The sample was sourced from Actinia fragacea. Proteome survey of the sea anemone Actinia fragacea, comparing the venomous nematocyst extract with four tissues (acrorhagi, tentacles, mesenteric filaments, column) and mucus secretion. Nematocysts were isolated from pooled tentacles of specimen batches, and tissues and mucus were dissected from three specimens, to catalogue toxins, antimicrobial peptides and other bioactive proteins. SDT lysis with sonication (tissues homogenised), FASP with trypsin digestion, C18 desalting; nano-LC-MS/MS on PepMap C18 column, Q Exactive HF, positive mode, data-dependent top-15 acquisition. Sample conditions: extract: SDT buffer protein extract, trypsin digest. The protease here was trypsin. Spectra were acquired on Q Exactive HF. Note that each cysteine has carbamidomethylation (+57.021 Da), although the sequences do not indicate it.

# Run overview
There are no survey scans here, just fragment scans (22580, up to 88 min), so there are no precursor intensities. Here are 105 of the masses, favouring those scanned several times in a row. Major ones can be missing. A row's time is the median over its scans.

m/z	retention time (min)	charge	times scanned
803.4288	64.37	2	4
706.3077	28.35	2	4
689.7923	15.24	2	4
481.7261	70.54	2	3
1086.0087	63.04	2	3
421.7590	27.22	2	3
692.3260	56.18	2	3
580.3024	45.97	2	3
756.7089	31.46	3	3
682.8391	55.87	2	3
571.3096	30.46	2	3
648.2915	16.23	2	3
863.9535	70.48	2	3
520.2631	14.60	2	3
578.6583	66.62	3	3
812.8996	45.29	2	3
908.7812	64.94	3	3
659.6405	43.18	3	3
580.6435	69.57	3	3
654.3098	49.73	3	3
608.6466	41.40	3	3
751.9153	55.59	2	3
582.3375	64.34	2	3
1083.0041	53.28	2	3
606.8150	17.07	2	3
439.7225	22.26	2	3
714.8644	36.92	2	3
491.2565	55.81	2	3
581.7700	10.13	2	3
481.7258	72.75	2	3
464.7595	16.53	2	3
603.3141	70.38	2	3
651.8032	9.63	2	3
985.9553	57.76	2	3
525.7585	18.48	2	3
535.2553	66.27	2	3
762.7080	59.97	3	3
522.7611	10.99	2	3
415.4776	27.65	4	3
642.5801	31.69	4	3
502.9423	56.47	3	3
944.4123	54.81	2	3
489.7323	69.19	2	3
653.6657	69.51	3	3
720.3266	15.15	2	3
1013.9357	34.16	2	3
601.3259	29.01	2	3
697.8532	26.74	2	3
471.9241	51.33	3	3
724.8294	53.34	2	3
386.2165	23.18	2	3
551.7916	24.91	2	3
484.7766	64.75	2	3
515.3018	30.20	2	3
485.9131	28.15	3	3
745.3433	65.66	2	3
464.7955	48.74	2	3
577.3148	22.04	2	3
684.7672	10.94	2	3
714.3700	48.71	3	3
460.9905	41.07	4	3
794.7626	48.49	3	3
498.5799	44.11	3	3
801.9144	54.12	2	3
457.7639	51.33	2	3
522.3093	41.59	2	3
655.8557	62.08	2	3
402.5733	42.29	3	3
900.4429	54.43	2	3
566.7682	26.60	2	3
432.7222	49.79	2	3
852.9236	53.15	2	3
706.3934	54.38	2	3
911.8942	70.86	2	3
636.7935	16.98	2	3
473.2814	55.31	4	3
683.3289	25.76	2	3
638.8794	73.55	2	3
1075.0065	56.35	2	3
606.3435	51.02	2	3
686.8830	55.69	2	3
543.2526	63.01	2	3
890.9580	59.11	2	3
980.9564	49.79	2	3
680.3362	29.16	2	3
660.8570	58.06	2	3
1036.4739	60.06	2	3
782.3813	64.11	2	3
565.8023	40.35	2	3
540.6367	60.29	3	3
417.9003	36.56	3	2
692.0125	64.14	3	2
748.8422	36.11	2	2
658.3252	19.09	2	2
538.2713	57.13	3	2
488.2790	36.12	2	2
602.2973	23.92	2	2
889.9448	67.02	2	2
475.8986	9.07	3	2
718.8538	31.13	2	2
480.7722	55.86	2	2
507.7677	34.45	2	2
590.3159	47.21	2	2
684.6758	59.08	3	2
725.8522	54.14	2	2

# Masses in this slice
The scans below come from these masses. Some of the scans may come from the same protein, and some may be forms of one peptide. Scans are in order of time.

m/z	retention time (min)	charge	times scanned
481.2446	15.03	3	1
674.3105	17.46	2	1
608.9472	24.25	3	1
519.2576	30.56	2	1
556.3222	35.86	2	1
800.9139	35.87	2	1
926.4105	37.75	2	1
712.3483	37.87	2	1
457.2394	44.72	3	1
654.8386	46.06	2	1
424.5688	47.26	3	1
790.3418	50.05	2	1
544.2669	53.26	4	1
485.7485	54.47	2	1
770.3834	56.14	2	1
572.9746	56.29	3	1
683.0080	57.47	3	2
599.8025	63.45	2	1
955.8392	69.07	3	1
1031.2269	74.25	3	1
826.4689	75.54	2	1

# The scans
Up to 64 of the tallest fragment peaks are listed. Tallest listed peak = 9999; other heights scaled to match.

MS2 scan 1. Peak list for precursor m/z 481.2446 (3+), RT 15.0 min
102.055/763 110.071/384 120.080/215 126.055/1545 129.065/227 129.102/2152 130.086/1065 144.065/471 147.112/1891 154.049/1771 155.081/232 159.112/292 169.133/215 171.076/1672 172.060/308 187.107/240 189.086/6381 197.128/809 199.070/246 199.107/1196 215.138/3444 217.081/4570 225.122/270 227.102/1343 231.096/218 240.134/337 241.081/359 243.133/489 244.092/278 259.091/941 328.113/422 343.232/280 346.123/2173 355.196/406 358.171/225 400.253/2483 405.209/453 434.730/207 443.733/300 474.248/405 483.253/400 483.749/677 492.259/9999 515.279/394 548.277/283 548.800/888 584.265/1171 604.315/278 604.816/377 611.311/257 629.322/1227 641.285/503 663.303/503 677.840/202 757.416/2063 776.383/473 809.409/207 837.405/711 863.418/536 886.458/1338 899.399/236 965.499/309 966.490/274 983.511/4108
Putative peptide: no peptide assigned

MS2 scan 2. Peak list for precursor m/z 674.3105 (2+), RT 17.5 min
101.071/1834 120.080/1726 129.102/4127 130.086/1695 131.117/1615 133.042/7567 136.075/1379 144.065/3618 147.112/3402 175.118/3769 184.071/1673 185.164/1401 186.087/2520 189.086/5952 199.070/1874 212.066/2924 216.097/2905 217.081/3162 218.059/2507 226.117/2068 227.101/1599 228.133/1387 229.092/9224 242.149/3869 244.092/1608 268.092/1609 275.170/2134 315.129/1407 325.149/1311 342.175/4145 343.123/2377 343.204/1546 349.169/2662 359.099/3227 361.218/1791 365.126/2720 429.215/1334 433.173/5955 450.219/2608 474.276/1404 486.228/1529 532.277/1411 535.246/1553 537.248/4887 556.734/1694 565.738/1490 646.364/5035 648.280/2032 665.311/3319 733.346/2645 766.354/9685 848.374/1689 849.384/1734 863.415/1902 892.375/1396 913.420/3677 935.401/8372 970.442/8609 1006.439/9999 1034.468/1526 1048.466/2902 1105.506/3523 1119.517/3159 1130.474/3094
Putative peptide: NNLASDEQDSVR (prob. 99%)
Assignments:
101.071  immonium Q
175.118  y1
212.066  b2-17
229.092  b2
325.149  b3-17
342.175  b3
343.204  y3-18
361.218  y3
733.346  y6
848.374  y7
849.384  y7 M+1
935.401  y8
1006.439  y9
1119.517  y10

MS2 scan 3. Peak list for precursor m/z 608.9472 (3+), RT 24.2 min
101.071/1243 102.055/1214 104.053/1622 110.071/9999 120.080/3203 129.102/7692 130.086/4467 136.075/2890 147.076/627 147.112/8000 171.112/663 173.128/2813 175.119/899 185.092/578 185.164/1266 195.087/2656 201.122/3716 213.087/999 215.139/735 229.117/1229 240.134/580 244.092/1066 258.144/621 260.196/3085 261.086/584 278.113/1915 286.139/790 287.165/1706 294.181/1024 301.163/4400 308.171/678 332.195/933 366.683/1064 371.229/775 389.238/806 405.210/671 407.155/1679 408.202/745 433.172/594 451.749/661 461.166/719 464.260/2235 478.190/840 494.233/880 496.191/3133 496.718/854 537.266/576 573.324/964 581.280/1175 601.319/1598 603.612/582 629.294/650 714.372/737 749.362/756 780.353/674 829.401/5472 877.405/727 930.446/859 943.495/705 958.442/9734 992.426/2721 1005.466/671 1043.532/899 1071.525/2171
Putative peptide: HGLVGHMTPDNEDQFK (prob. 99%)
Assignments:
101.071  immonium Q
102.055  immonium E
104.053  immonium M
110.071  immonium H
120.080  immonium F
129.102  y1-18
130.086  y1-17
147.112  y1
195.087  b2
294.181  y2
301.163  b6(2+)
308.171  b3
366.683  b7(2+)
405.210  y3-17
408.202  b8-18(2+)
464.260  b5
496.718  y8(2+)
537.266  y4
573.324  a6
601.319  b6
780.353  y6
992.426  y8

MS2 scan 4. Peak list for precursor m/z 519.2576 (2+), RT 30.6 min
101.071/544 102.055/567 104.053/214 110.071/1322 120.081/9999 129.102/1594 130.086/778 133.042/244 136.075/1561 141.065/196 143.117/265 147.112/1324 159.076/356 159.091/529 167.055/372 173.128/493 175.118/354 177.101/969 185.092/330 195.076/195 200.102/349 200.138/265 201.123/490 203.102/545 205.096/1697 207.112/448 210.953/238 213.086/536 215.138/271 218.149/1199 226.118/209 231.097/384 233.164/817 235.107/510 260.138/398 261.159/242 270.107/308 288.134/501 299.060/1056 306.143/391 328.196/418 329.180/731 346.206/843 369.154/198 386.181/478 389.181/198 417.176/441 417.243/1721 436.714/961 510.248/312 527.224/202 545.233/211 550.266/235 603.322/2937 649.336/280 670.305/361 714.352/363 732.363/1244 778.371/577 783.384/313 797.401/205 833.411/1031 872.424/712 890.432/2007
Putative peptide: FGTEWAQAK (prob. 99%)
Assignments:
101.071  immonium Q
102.055  immonium E
120.081  immonium F
129.102  y1-18
130.086  y1-17
141.065  internal GT-18
147.112  y1
159.076  internal GT
159.091  immonium W
177.101  a2
200.102  internal AQ
200.138  y2-18
201.123  y2-17
203.102  internal TE-28
205.096  b2
213.086  internal TE-18
218.149  y2
231.097  internal TE
288.134  b3-18
306.143  b3
328.196  y3-18
329.180  y3-17
346.206  y3
386.181  internal WAQ
417.176  b4-18
417.243  y4
436.714  y8-18(2+)
510.248  prec-18(2+)
603.322  y5
714.352  y6-18
732.363  y6
833.411  y7
872.424  y8-18
890.432  y8

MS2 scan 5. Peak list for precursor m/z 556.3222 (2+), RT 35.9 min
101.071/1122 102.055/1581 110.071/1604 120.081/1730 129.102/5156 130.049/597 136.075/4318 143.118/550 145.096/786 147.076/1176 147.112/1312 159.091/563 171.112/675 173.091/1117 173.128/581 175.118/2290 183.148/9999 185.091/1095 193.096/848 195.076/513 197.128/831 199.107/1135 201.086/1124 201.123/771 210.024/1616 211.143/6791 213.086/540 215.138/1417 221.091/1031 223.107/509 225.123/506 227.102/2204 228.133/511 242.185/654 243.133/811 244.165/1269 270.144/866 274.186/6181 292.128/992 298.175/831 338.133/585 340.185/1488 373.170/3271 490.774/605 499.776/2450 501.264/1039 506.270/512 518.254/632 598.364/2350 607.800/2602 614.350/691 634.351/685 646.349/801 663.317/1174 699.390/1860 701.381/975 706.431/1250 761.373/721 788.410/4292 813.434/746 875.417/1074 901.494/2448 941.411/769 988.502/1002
Putative peptide: LPLSSLKPEQ (prob. 99%)
Assignments:
101.071  immonium Q
102.055  immonium E
130.049  y1-17
147.076  y1
183.148  a2
211.143  b2
298.175  internal PLS
373.170  y3
490.774  y9-18(2+)
499.776  y9(2+)
501.264  y4
614.350  y5
701.381  y6
788.410  y7
901.494  y8

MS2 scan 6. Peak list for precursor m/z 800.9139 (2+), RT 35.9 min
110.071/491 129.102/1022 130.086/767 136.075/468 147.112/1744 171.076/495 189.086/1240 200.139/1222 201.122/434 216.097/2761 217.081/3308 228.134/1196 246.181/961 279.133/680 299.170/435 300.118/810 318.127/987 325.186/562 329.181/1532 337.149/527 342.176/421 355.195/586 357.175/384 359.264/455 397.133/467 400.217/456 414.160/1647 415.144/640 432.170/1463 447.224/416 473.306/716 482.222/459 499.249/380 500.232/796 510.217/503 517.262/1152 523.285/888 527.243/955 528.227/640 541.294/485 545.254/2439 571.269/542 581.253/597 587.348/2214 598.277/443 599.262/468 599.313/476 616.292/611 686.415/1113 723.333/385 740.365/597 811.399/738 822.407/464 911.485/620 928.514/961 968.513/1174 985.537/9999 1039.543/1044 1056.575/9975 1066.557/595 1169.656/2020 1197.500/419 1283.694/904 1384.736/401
Putative peptide: SETNLAGQNVNNLVK (prob. 90%)
Assignments:
129.102  y1-18
130.086  y1-17
147.112  y1
189.086  a2
200.139  internal NL-28
216.097  internal TN
217.081  b2
228.134  internal NL
246.181  y2
299.170  internal NLA
300.118  b3-18
318.127  b3
329.181  internal TNL
342.176  internal QNV
359.264  y3
400.217  internal TNLA
414.160  b4-18
415.144  b4-17
432.170  b4
473.306  y4
517.262  a5
527.243  b5-18
528.227  b5-17
545.254  b5
587.348  y5
598.277  b6-18
599.262  b6-17
616.292  b6
686.415  y6
911.485  y8-17
928.514  y8
968.513  y9-17
985.537  y9
1039.543  y10-17
1056.575  y10
1169.656  y11
1283.694  y12
1384.736  y13

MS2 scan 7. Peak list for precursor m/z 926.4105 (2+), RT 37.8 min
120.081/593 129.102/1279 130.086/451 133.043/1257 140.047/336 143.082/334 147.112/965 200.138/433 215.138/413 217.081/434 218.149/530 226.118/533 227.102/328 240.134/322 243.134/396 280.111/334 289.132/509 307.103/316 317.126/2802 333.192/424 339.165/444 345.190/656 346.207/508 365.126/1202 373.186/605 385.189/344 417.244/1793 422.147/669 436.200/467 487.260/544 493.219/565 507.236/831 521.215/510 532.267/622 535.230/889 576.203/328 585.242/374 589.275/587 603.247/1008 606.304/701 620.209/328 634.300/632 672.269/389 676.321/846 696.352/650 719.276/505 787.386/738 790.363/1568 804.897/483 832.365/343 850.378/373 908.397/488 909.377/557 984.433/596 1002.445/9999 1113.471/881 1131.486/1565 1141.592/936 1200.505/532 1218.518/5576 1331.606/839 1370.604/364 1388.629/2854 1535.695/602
Putative peptide: VGCFGLSEPDNGSDAGAAK (prob. 99%)
Assignments:
120.081  immonium F
129.102  a2
130.086  y1-17
133.043  immonium C(cam)
143.082  internal AA
147.112  y1
200.138  y2-18
217.081  internal SE
218.149  y2
227.102  internal EP
289.132  a3
317.126  b3
346.207  y4
365.126  internal GCF
417.244  y5
422.147  internal GCFG
493.219  a5
521.215  b5
532.267  y6
606.304  a6
634.300  b6
676.321  y8
790.363  y9
832.365  b8-18
850.378  b8
984.433  y11-18
1002.445  y11
1113.471  y12-18
1131.486  y12
1200.505  y13-18
1218.518  y13
1331.606  y14
1370.604  y15-18
1388.629  y15
1535.695  y16

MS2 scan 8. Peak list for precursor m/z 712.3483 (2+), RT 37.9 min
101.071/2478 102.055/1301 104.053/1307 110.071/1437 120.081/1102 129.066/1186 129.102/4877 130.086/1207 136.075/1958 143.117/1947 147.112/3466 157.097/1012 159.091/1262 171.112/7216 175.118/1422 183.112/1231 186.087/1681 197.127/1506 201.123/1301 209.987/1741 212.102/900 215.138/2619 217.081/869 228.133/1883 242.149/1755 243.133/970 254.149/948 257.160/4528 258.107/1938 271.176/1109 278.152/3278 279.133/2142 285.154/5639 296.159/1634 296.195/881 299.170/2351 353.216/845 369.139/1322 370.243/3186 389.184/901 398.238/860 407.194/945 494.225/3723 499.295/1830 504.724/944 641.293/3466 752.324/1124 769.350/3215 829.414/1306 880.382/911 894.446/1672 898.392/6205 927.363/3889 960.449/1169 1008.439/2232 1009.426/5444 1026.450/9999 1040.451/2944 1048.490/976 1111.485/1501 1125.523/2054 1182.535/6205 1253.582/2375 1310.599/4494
Putative peptide: IGAGVQEQFSEMK (prob. 99%)
Assignments:
101.071  immonium Q
102.055  immonium E
104.053  immonium M
120.081  immonium F
129.066  internal GA
129.102  y1-18
130.086  y1-17
143.117  a2
147.112  y1
157.097  internal GV
171.112  b2
186.087  internal GAG
217.081  internal SE
228.133  internal VQ
242.149  b3
258.107  internal QE
271.176  a4
278.152  y2
285.154  internal GVQ
299.170  b4
370.243  a5
389.184  y3-18
398.238  b5
407.194  y3
494.225  y4
504.724  y8-18(2+)
641.293  y5
752.324  y6-17
769.350  y6
880.382  y7-18
898.392  y7
1008.439  y8-18
1009.426  y8-17
1026.450  y8
1125.523  y9
1182.535  y10
1253.582  y11
1310.599  y12

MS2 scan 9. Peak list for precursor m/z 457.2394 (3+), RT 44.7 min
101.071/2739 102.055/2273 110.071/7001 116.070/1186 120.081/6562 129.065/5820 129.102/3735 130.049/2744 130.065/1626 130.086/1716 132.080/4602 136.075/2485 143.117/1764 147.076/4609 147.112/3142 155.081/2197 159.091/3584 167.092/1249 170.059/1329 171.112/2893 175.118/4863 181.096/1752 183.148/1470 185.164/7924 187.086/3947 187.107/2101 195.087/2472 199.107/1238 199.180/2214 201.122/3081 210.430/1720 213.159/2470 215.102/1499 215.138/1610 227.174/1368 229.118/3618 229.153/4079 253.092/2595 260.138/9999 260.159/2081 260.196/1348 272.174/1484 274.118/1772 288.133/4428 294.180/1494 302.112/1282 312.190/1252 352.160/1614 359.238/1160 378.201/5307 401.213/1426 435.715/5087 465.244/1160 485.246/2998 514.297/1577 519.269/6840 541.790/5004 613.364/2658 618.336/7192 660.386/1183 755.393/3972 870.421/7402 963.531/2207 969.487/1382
Putative peptide: TWLVDHVCAIR (prob. 99%)
Assignments:
110.071  immonium H
159.091  immonium W
175.118  y1
260.138  y4(2+)
288.133  b2
352.160  internal VDH
359.238  y3
378.201  y6(2+)
401.213  b3
435.715  y7(2+)
465.244  internal LVDH
485.246  y8(2+)
519.269  y4
541.790  y9(2+)
618.336  y5
755.393  y6
870.421  y7
969.487  y8

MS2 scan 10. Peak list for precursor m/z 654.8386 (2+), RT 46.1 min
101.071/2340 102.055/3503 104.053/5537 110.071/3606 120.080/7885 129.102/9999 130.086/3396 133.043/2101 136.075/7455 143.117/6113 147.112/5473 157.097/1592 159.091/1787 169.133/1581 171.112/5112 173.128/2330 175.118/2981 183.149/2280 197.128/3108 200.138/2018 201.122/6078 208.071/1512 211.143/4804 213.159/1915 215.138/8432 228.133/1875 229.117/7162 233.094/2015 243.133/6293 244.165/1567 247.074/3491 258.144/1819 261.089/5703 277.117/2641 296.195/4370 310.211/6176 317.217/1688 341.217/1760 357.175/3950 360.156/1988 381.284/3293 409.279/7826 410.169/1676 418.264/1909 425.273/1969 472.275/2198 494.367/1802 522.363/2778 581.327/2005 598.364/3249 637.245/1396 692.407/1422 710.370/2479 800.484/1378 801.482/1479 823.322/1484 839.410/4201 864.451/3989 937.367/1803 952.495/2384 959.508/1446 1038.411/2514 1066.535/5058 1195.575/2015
Putative peptide: IENLEEYTGLK (prob. 99%)
Assignments:
102.055  immonium E
129.102  y1-18
130.086  y1-17
136.075  immonium Y
147.112  y1
215.138  a2
243.133  b2
317.217  y3
357.175  b3
418.264  y4
581.327  y5
710.370  y6
839.410  y7
952.495  y8
1066.535  y9
1195.575  y10

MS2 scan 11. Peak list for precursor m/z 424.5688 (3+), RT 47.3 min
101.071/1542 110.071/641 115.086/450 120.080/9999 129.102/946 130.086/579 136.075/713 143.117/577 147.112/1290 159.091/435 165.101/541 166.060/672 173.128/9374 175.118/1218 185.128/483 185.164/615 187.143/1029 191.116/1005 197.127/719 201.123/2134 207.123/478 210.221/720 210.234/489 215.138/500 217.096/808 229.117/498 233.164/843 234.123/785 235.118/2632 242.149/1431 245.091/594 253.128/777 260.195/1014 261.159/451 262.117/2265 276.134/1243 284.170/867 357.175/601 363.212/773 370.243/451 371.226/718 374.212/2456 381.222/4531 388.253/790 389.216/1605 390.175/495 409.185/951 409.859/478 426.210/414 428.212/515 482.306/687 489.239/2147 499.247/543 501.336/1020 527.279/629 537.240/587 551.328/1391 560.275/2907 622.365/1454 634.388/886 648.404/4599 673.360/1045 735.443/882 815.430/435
Putative peptide: FNFQIAGIPHK (prob. 99%)
Assignments:
101.071  immonium Q
110.071  immonium H
120.080  immonium F
129.102  y1-18
130.086  y1-17
147.112  y1
191.116  y3(2+)
234.123  a2
242.149  internal IAG
245.091  b2-17
262.117  b2
284.170  y2
363.212  y3-18
381.222  y3
389.216  internal FQI
390.175  internal NFQ
409.185  b3
537.240  b4
551.328  y5
622.365  y6
735.443  y7

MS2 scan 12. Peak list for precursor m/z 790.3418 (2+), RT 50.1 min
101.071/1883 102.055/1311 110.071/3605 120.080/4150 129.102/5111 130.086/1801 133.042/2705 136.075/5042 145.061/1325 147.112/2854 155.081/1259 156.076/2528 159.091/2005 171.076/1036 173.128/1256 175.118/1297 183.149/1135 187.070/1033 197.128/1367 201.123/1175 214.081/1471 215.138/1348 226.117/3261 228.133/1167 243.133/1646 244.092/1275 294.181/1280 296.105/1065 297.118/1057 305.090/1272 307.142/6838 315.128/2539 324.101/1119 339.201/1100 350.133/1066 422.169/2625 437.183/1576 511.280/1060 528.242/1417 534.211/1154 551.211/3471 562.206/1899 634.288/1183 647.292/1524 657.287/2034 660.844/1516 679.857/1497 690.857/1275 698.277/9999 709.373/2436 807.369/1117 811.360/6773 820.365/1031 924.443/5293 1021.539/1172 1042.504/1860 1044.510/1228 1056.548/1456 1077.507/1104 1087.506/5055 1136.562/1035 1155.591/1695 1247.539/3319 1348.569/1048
Putative peptide: GSSTCYLIFEDCK (prob. 99%)
Assignments:
102.055  immonium E
120.080  immonium F
129.102  y1-18
130.086  y1-17
133.042  immonium C(cam)
136.075  immonium Y
145.061  b2
147.112  y1
214.081  b3-18
296.105  internal CY-28
307.142  y2
315.128  b4-18
324.101  internal CY
422.169  y3
437.183  internal CYL
551.211  y4
698.277  y5
811.360  y6
924.443  y7
1087.506  y8
1247.539  y9

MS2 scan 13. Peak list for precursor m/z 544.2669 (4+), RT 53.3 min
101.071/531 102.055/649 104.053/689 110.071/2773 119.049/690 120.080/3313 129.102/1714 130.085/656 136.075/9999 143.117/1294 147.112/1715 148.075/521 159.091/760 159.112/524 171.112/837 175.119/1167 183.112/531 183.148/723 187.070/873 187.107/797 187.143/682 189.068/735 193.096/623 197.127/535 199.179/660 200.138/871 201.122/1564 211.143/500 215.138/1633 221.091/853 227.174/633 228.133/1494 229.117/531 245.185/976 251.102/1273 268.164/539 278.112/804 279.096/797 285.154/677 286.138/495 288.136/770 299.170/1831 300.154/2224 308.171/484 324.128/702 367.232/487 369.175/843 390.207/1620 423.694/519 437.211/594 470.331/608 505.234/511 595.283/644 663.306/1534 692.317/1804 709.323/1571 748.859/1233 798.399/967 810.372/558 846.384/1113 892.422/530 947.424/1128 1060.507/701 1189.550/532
Putative peptide: YGGIGMVIGHEITHGFDGTGR (prob. 99%)
Assignments:
102.055  immonium E
104.053  immonium M
110.071  immonium H
120.080  immonium F
136.075  immonium Y
143.117  internal GI-28
171.112  internal GI
175.119  y1
187.143  internal IT-28
189.068  internal GM
193.096  a2
197.127  internal IT-18
215.138  internal IT
221.091  b2
228.133  internal GGI
278.112  b3
285.154  internal GGIG
288.136  internal GMV
308.171  internal IGH
324.128  internal GHE
390.207  y4
423.694  y8(2+)
437.211  internal IGHE
505.234  y5
595.283  y11(2+)
692.317  y13(2+)
709.323  y7
748.859  y14(2+)
798.399  y15(2+)
846.384  y8
892.422  y17(2+)
947.424  y9
1060.507  y10
1189.550  y11

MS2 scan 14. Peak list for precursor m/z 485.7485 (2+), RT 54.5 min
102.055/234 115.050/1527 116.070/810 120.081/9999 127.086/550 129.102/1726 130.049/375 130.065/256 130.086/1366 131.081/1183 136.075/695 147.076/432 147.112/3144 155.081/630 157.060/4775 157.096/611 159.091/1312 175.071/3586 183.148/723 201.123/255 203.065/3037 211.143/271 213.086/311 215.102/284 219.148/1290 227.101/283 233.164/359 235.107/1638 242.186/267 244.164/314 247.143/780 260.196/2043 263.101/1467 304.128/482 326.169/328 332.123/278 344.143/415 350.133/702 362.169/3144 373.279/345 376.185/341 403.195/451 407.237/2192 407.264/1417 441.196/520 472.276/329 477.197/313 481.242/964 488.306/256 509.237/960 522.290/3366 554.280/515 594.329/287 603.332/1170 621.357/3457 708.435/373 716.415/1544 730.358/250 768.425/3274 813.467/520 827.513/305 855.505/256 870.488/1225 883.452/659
Putative peptide: SDFVDFIK (prob. 99%)
Assignments:
120.081  immonium F
129.102  y1-18
130.086  y1-17
147.112  y1
175.071  a2
203.065  b2
215.102  internal VD
219.148  internal FV-28
235.107  internal DF-28
242.186  y2-18
247.143  internal FV
260.196  y2
263.101  internal DF
332.123  b3-18
350.133  b3
362.169  internal DFV
376.185  internal DFI
407.264  y3
477.197  internal DFVD
509.237  internal FVDF
522.290  y4
621.357  y5
768.425  y6
883.452  y7

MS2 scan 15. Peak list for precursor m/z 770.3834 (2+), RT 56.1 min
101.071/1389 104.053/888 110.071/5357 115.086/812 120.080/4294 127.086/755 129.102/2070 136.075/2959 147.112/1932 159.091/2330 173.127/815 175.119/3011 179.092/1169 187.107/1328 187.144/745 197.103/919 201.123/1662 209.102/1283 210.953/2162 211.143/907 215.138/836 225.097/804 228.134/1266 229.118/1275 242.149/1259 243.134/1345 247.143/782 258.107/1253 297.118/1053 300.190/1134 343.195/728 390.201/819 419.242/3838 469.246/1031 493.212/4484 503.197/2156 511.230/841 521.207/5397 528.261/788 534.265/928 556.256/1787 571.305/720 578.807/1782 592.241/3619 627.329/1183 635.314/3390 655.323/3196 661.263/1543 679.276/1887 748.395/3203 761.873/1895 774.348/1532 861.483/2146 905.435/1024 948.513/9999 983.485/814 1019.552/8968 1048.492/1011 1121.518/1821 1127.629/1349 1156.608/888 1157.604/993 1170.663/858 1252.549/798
Putative peptide: [Gln->pyro-Glu]-QGQSHASLITDMLR (prob. 99%)
Assignments:
101.071  immonium Q
104.053  immonium M
110.071  immonium H
173.127  internal SL-28
175.119  y1
187.144  internal IT-28
197.103  internal SH-28
201.123  internal SL
209.102  internal HA
215.138  internal IT
225.097  internal SH
297.118  b3
419.242  y3
493.212  a5
503.197  b5-18
521.207  b5
534.265  y4
578.807  y10(2+)
592.241  b6
635.314  y5
661.263  b7-18
679.276  b7
748.395  y6
761.873  prec-17(2+)
774.348  b8-18
861.483  y7
905.435  b9
948.513  y8
1019.552  y9
1121.518  b11
1156.608  y10
1157.604  y10 M+1
1252.549  b12

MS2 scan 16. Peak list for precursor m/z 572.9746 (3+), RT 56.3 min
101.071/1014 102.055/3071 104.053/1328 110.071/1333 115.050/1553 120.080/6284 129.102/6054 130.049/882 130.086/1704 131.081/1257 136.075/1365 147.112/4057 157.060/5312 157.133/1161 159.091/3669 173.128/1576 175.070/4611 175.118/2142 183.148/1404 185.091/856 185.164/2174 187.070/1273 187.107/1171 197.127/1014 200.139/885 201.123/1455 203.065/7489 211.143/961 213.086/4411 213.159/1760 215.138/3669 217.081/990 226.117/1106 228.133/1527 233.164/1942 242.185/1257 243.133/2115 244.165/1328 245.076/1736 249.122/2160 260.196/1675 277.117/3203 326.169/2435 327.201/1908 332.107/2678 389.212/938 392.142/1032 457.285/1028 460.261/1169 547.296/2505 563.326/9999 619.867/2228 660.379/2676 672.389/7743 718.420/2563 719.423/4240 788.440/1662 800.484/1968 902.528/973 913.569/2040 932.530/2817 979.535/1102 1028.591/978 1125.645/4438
Putative peptide: SDEFLPDIKPESVLK (prob. 99%)
Assignments:
102.055  immonium E
120.080  immonium F
129.102  y1-18
130.086  y1-17
147.112  y1
175.070  a2
183.148  internal LP-28
185.091  internal PD-28
185.164  internal VL-28
187.107  internal SV
203.065  b2
211.143  internal LP
213.086  internal PD
213.159  internal VL
215.138  y4-17(2+)
217.081  internal ES
242.185  y2-18
245.076  internal DE
249.122  internal EF-28
260.196  y2
277.117  internal EF
326.169  internal LPD
332.107  b3
392.142  internal DEF
457.285  y8(2+)
563.326  y10(2+)
619.867  y11(2+)
672.389  y6
800.484  y7
913.569  y8
1028.591  y9
1125.645  y10

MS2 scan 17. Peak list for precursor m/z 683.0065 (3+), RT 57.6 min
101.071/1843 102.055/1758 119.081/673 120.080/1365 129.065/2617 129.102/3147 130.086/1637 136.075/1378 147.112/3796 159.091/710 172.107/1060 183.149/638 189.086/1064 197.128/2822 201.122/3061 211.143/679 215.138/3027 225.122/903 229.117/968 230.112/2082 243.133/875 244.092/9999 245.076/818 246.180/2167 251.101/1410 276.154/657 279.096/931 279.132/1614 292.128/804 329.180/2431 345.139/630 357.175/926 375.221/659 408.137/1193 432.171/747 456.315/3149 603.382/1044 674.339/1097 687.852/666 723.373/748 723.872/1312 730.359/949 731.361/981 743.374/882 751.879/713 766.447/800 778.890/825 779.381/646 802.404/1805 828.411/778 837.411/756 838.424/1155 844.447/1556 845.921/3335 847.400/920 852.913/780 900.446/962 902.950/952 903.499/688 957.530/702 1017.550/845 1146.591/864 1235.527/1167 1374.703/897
Putative peptide: AGDLSTQDLENHYFPLVK (prob. 99%)
Assignments:
101.071  a2
102.055  immonium E
120.080  immonium F
129.065  b2
129.102  y1-18
130.086  y1-17
136.075  immonium Y
147.112  y1
183.149  internal PL-28
189.086  internal ST
201.122  internal LS
211.143  internal PL
215.138  internal LE-28
225.122  internal LE-18
229.117  internal DL
230.112  internal TQ
243.133  internal LE
244.092  b3
246.180  y2
329.180  a4
345.139  internal TQD
357.175  b4
432.171  internal STQD
456.315  y4
603.382  y5
687.852  y11(2+)
743.374  y12-17(2+)
751.879  y12(2+)
766.447  y6
802.404  y13(2+)
837.411  y14-17(2+)
845.921  y14(2+)
903.499  y7
1017.550  y8
1146.591  y9
1374.703  y11

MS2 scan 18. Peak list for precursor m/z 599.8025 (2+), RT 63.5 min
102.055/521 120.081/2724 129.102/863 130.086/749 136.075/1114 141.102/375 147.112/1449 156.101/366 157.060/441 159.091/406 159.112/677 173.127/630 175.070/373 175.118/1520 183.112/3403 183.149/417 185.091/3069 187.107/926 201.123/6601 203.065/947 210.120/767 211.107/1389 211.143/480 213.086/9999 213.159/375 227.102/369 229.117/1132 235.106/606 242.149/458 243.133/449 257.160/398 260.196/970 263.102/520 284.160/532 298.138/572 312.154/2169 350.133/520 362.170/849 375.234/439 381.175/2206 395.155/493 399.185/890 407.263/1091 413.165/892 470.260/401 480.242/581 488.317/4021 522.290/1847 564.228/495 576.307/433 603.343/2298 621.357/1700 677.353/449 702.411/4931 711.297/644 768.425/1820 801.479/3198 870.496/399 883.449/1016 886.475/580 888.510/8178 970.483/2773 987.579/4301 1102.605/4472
Compared with scan 14, this peptide measures about 228.11 Da heavier. The peaks in common include scan 14's y1, y2, y3, y4, y5, y6 and y7.
Putative peptide: EVSDFVDFIK (prob. 99%)
Assignments:
102.055  a1
120.081  immonium F
129.102  y1-18
130.086  y1-17
147.112  y1
201.123  a2
211.107  b2-18
229.117  b2
260.196  y2
298.138  b3-18
350.133  internal SDF
362.170  internal DFV
407.263  y3
413.165  b4-18
522.290  y4
603.343  y5-18
621.357  y5
768.425  y6
883.449  y7
970.483  y8

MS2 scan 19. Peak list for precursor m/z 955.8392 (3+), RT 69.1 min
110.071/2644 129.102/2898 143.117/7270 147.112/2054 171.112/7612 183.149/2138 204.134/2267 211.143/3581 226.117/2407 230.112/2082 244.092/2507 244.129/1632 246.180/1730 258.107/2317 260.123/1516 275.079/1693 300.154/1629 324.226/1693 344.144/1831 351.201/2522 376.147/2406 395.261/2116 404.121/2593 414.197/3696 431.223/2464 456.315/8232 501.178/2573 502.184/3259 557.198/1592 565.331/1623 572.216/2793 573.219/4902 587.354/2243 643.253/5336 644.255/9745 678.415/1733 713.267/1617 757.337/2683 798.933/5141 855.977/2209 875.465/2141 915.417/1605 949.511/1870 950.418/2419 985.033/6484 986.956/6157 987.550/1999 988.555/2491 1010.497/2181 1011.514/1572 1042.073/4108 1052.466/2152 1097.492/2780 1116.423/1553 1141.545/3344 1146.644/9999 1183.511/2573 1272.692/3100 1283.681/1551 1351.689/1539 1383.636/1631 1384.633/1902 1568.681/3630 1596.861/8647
Putative peptide: AVENCPLIASTLPNEDKEALLMPIVK (prob. 90%)
Assignments:
129.102  y1-18
143.117  a2
147.112  y1
171.112  b2
246.180  y2
260.123  internal AST
300.154  b3
324.226  internal PLI
395.261  internal PLIA
404.121  internal ENC
414.197  b4
456.315  y4
557.198  b5-17
587.354  y5
798.933  y14(2+)
949.511  y17(2+)
985.033  y18(2+)
1146.644  y21(2+)
1283.681  y23(2+)
1351.689  b25-17(2+)
1596.861  y14

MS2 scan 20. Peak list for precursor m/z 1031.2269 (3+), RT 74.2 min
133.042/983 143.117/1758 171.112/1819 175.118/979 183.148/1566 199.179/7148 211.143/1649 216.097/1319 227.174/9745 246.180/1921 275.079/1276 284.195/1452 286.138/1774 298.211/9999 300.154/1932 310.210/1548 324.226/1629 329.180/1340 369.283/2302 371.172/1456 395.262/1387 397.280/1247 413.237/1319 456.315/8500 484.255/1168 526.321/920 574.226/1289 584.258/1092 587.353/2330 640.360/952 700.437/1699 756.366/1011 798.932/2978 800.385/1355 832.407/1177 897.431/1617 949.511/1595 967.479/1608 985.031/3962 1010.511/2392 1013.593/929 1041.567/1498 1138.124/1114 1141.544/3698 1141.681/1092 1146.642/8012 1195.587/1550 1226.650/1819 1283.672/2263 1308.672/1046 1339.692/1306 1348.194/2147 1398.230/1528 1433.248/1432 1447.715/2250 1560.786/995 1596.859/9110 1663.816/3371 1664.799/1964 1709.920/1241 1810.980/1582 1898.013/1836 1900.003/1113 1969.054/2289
Relative to scan 19, this peptide measures about 226.16 Da heavier. The peaks in common include scan 19's y4, y5, y14, y14(2+), y17(2+), y18(2+), y21(2+) and y23(2+). Shifted by that mass: that scan's b2 to 397.280 (b4 here), b3 to 526.321 (b5 here), b4 to 640.360 (b6 here).
Putative peptide: ILAVENCPLIASTLPNEDKEALLMPIVK (prob. 99%)
Assignments:
133.042  immonium C(cam)
143.117  internal AV-28
171.112  internal AV
183.148  internal PL-28
199.179  a2
211.143  internal PL
227.174  b2
246.180  y2
275.079  internal NC
284.195  internal LAV
298.211  b3
300.154  internal AVE
310.210  internal PIV
324.226  internal PLI
329.180  internal KEA
369.283  a4
371.172  internal CPL
395.262  internal PLIA
397.280  b4
413.237  internal LAVE
456.315  y4
484.255  internal CPLI
526.321  b5
584.258  internal PNEDK
587.353  y5
640.360  b6
700.437  y6
798.932  y14(2+)
800.385  b7
897.431  b8
949.511  y17(2+)
985.031  y18(2+)
1010.511  b9
1013.593  y9
1041.567  y19(2+)
1138.124  y21-17(2+)
1141.681  y10
1146.642  y21(2+)
1226.650  y22(2+)
1283.672  y23(2+)
1339.692  y24-17(2+)
1348.194  y24(2+)
1433.248  y26(2+)
1596.859  y14
1709.920  y15
1810.980  y16
1898.013  y17
1969.054  y18

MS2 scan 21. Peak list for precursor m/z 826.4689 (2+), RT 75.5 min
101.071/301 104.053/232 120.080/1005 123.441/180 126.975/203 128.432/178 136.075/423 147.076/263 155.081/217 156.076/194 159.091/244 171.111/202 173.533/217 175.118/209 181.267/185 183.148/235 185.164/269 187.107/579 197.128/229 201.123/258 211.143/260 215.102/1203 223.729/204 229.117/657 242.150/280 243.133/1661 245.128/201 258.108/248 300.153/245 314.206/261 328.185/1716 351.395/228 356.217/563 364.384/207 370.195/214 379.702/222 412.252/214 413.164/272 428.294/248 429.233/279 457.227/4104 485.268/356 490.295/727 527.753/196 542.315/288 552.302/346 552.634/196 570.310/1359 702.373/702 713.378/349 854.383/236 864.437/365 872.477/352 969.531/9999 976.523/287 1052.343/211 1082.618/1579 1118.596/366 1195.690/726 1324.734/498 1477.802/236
Putative peptide: DVIEIIPGLPDLTTR (prob. 99%)
Assignments:
155.081  internal PG
171.111  internal GL
175.118  y1
183.148  internal IP-28
187.107  a2
201.123  internal DL-28
211.143  internal IP
215.102  b2
229.117  internal DL
243.133  internal IE
328.185  b3
356.217  internal IEI
429.233  a4
457.227  b4
485.268  y9(2+)
490.295  y4
542.315  a5
552.302  b5-18
570.310  b5
702.373  y6
872.477  y8
969.531  y9
1082.618  y10
1195.690  y11
1324.734  y12
1477.802  b14

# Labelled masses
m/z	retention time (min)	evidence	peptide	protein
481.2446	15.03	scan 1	unknown	-
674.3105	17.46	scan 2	NNLASDEQDSVR	Serine/threonine-protein phosphatase 2A 65 kDa regulatory subunit A alpha isoform-like (A0A6P8IC47)
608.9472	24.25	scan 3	HGLVGHMTPDNEDQFK	Protein disulfide-isomerase (A0A6P8I7L6)
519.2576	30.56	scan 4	FGTEWAQAK	Serine/threonine-protein phosphatase 2A 65 kDa regulatory subunit A alpha isoform-like (A0A6P8IC47)
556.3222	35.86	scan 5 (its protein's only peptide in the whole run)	LPLSSLKPEQ	COMM domain-containing protein 5 (A0A6P8J2S8) (rests on one peptide)
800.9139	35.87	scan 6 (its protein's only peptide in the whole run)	SETNLAGQNVNNLVK	Trichohyalin-like isoform X1 (A0A6P8I0M1) (rests on one peptide)
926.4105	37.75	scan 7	VGCFGLSEPDNGSDAGAAK	Short-chain specific acyl-CoA dehydrogenase, mitochondrial (A0A6P8H554)
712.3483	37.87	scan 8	IGAGVQEQFSEMK	Ubiquitin-like-conjugating enzyme ATG3 (A0A6P8I2R6)
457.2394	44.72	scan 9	TWLVDHVCAIR	Serine/threonine-protein phosphatase 2A 65 kDa regulatory subunit A alpha isoform-like (A0A6P8IC47)
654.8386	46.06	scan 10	IENLEEYTGLK	Dynein assembly factor 1, axonemal-like (A0A6P8IYV9)
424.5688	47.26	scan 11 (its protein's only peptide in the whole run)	FNFQIAGIPHK	Dystroglycan 1 (A0A6P8ISK5) (rests on one peptide)
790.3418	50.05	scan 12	GSSTCYLIFEDCK	Short-chain specific acyl-CoA dehydrogenase, mitochondrial (A0A6P8H554)
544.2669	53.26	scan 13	YGGIGMVIGHEITHGFDGTGR	Neprilysin-like (A0A6P8HBR9)
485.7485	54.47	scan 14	SDFVDFIK	Protein disulfide-isomerase (A0A6P8I7L6)
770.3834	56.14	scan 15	[Gln->pyro-Glu]-QGQSHASLITDMLR	Dynein assembly factor 1, axonemal-like (A0A6P8IYV9)
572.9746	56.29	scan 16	SDEFLPDIKPESVLK	Uncharacterized protein LOC116292547 isoform X1 (A0A6P8HLD4)
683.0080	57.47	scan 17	AGDLSTQDLENHYFPLVK	Serine/threonine-protein phosphatase 2A 65 kDa regulatory subunit A alpha isoform-like (A0A6P8IC47)
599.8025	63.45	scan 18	EVSDFVDFIK	Protein disulfide-isomerase (A0A6P8I7L6)
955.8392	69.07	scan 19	AVENCPLIASTLPNEDKEALLMPIVK	Serine/threonine-protein phosphatase 2A 65 kDa regulatory subunit A alpha isoform-like (A0A6P8IC47)
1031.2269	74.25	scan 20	ILAVENCPLIASTLPNEDKEALLMPIVK	Serine/threonine-protein phosphatase 2A 65 kDa regulatory subunit A alpha isoform-like (A0A6P8IC47)
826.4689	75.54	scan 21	DVIEIIPGLPDLTTR	Uncharacterized protein LOC116292547 isoform X1 (A0A6P8HLD4)

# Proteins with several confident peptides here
- Scans 2, 4, 9, 17, 19 and 20: 6 peptides of Serine/threonine-protein phosphatase 2A 65 kDa regulatory subunit A alpha isoform-like (LOC116298252, A0A6P8IC47, Actinia tenebrosa). These scans cover residues 116-133, 210-249, 449-459 and 473-481 of its 586 residues.
- Scans 3, 14 and 18: 3 peptides of Protein disulfide-isomerase (LOC116299976, A0A6P8I7L6, Actinia tenebrosa). These scans cover residues 1025-1040 and 1251-1260 of its 1286 residues.
- Scans 7 and 12: 2 peptides of Short-chain specific acyl-CoA dehydrogenase, mitochondrial (LOC116288799, A0A6P8H554, Actinia tenebrosa). These scans cover residues 157-175 and 243-255 of its 420 residues.
- Scans 10 and 15: 2 peptides of Dynein assembly factor 1, axonemal-like (LOC116306433, A0A6P8IYV9, Actinia tenebrosa). These scans cover residues 54-64 and 359-372 of its 529 residues.
- Scans 16 and 21: 2 peptides of Uncharacterized protein LOC116292547 isoform X1 (LOC116292547, A0A6P8HLD4, Actinia tenebrosa). These scans cover residues 28-42 and 523-537 of its 1826 residues.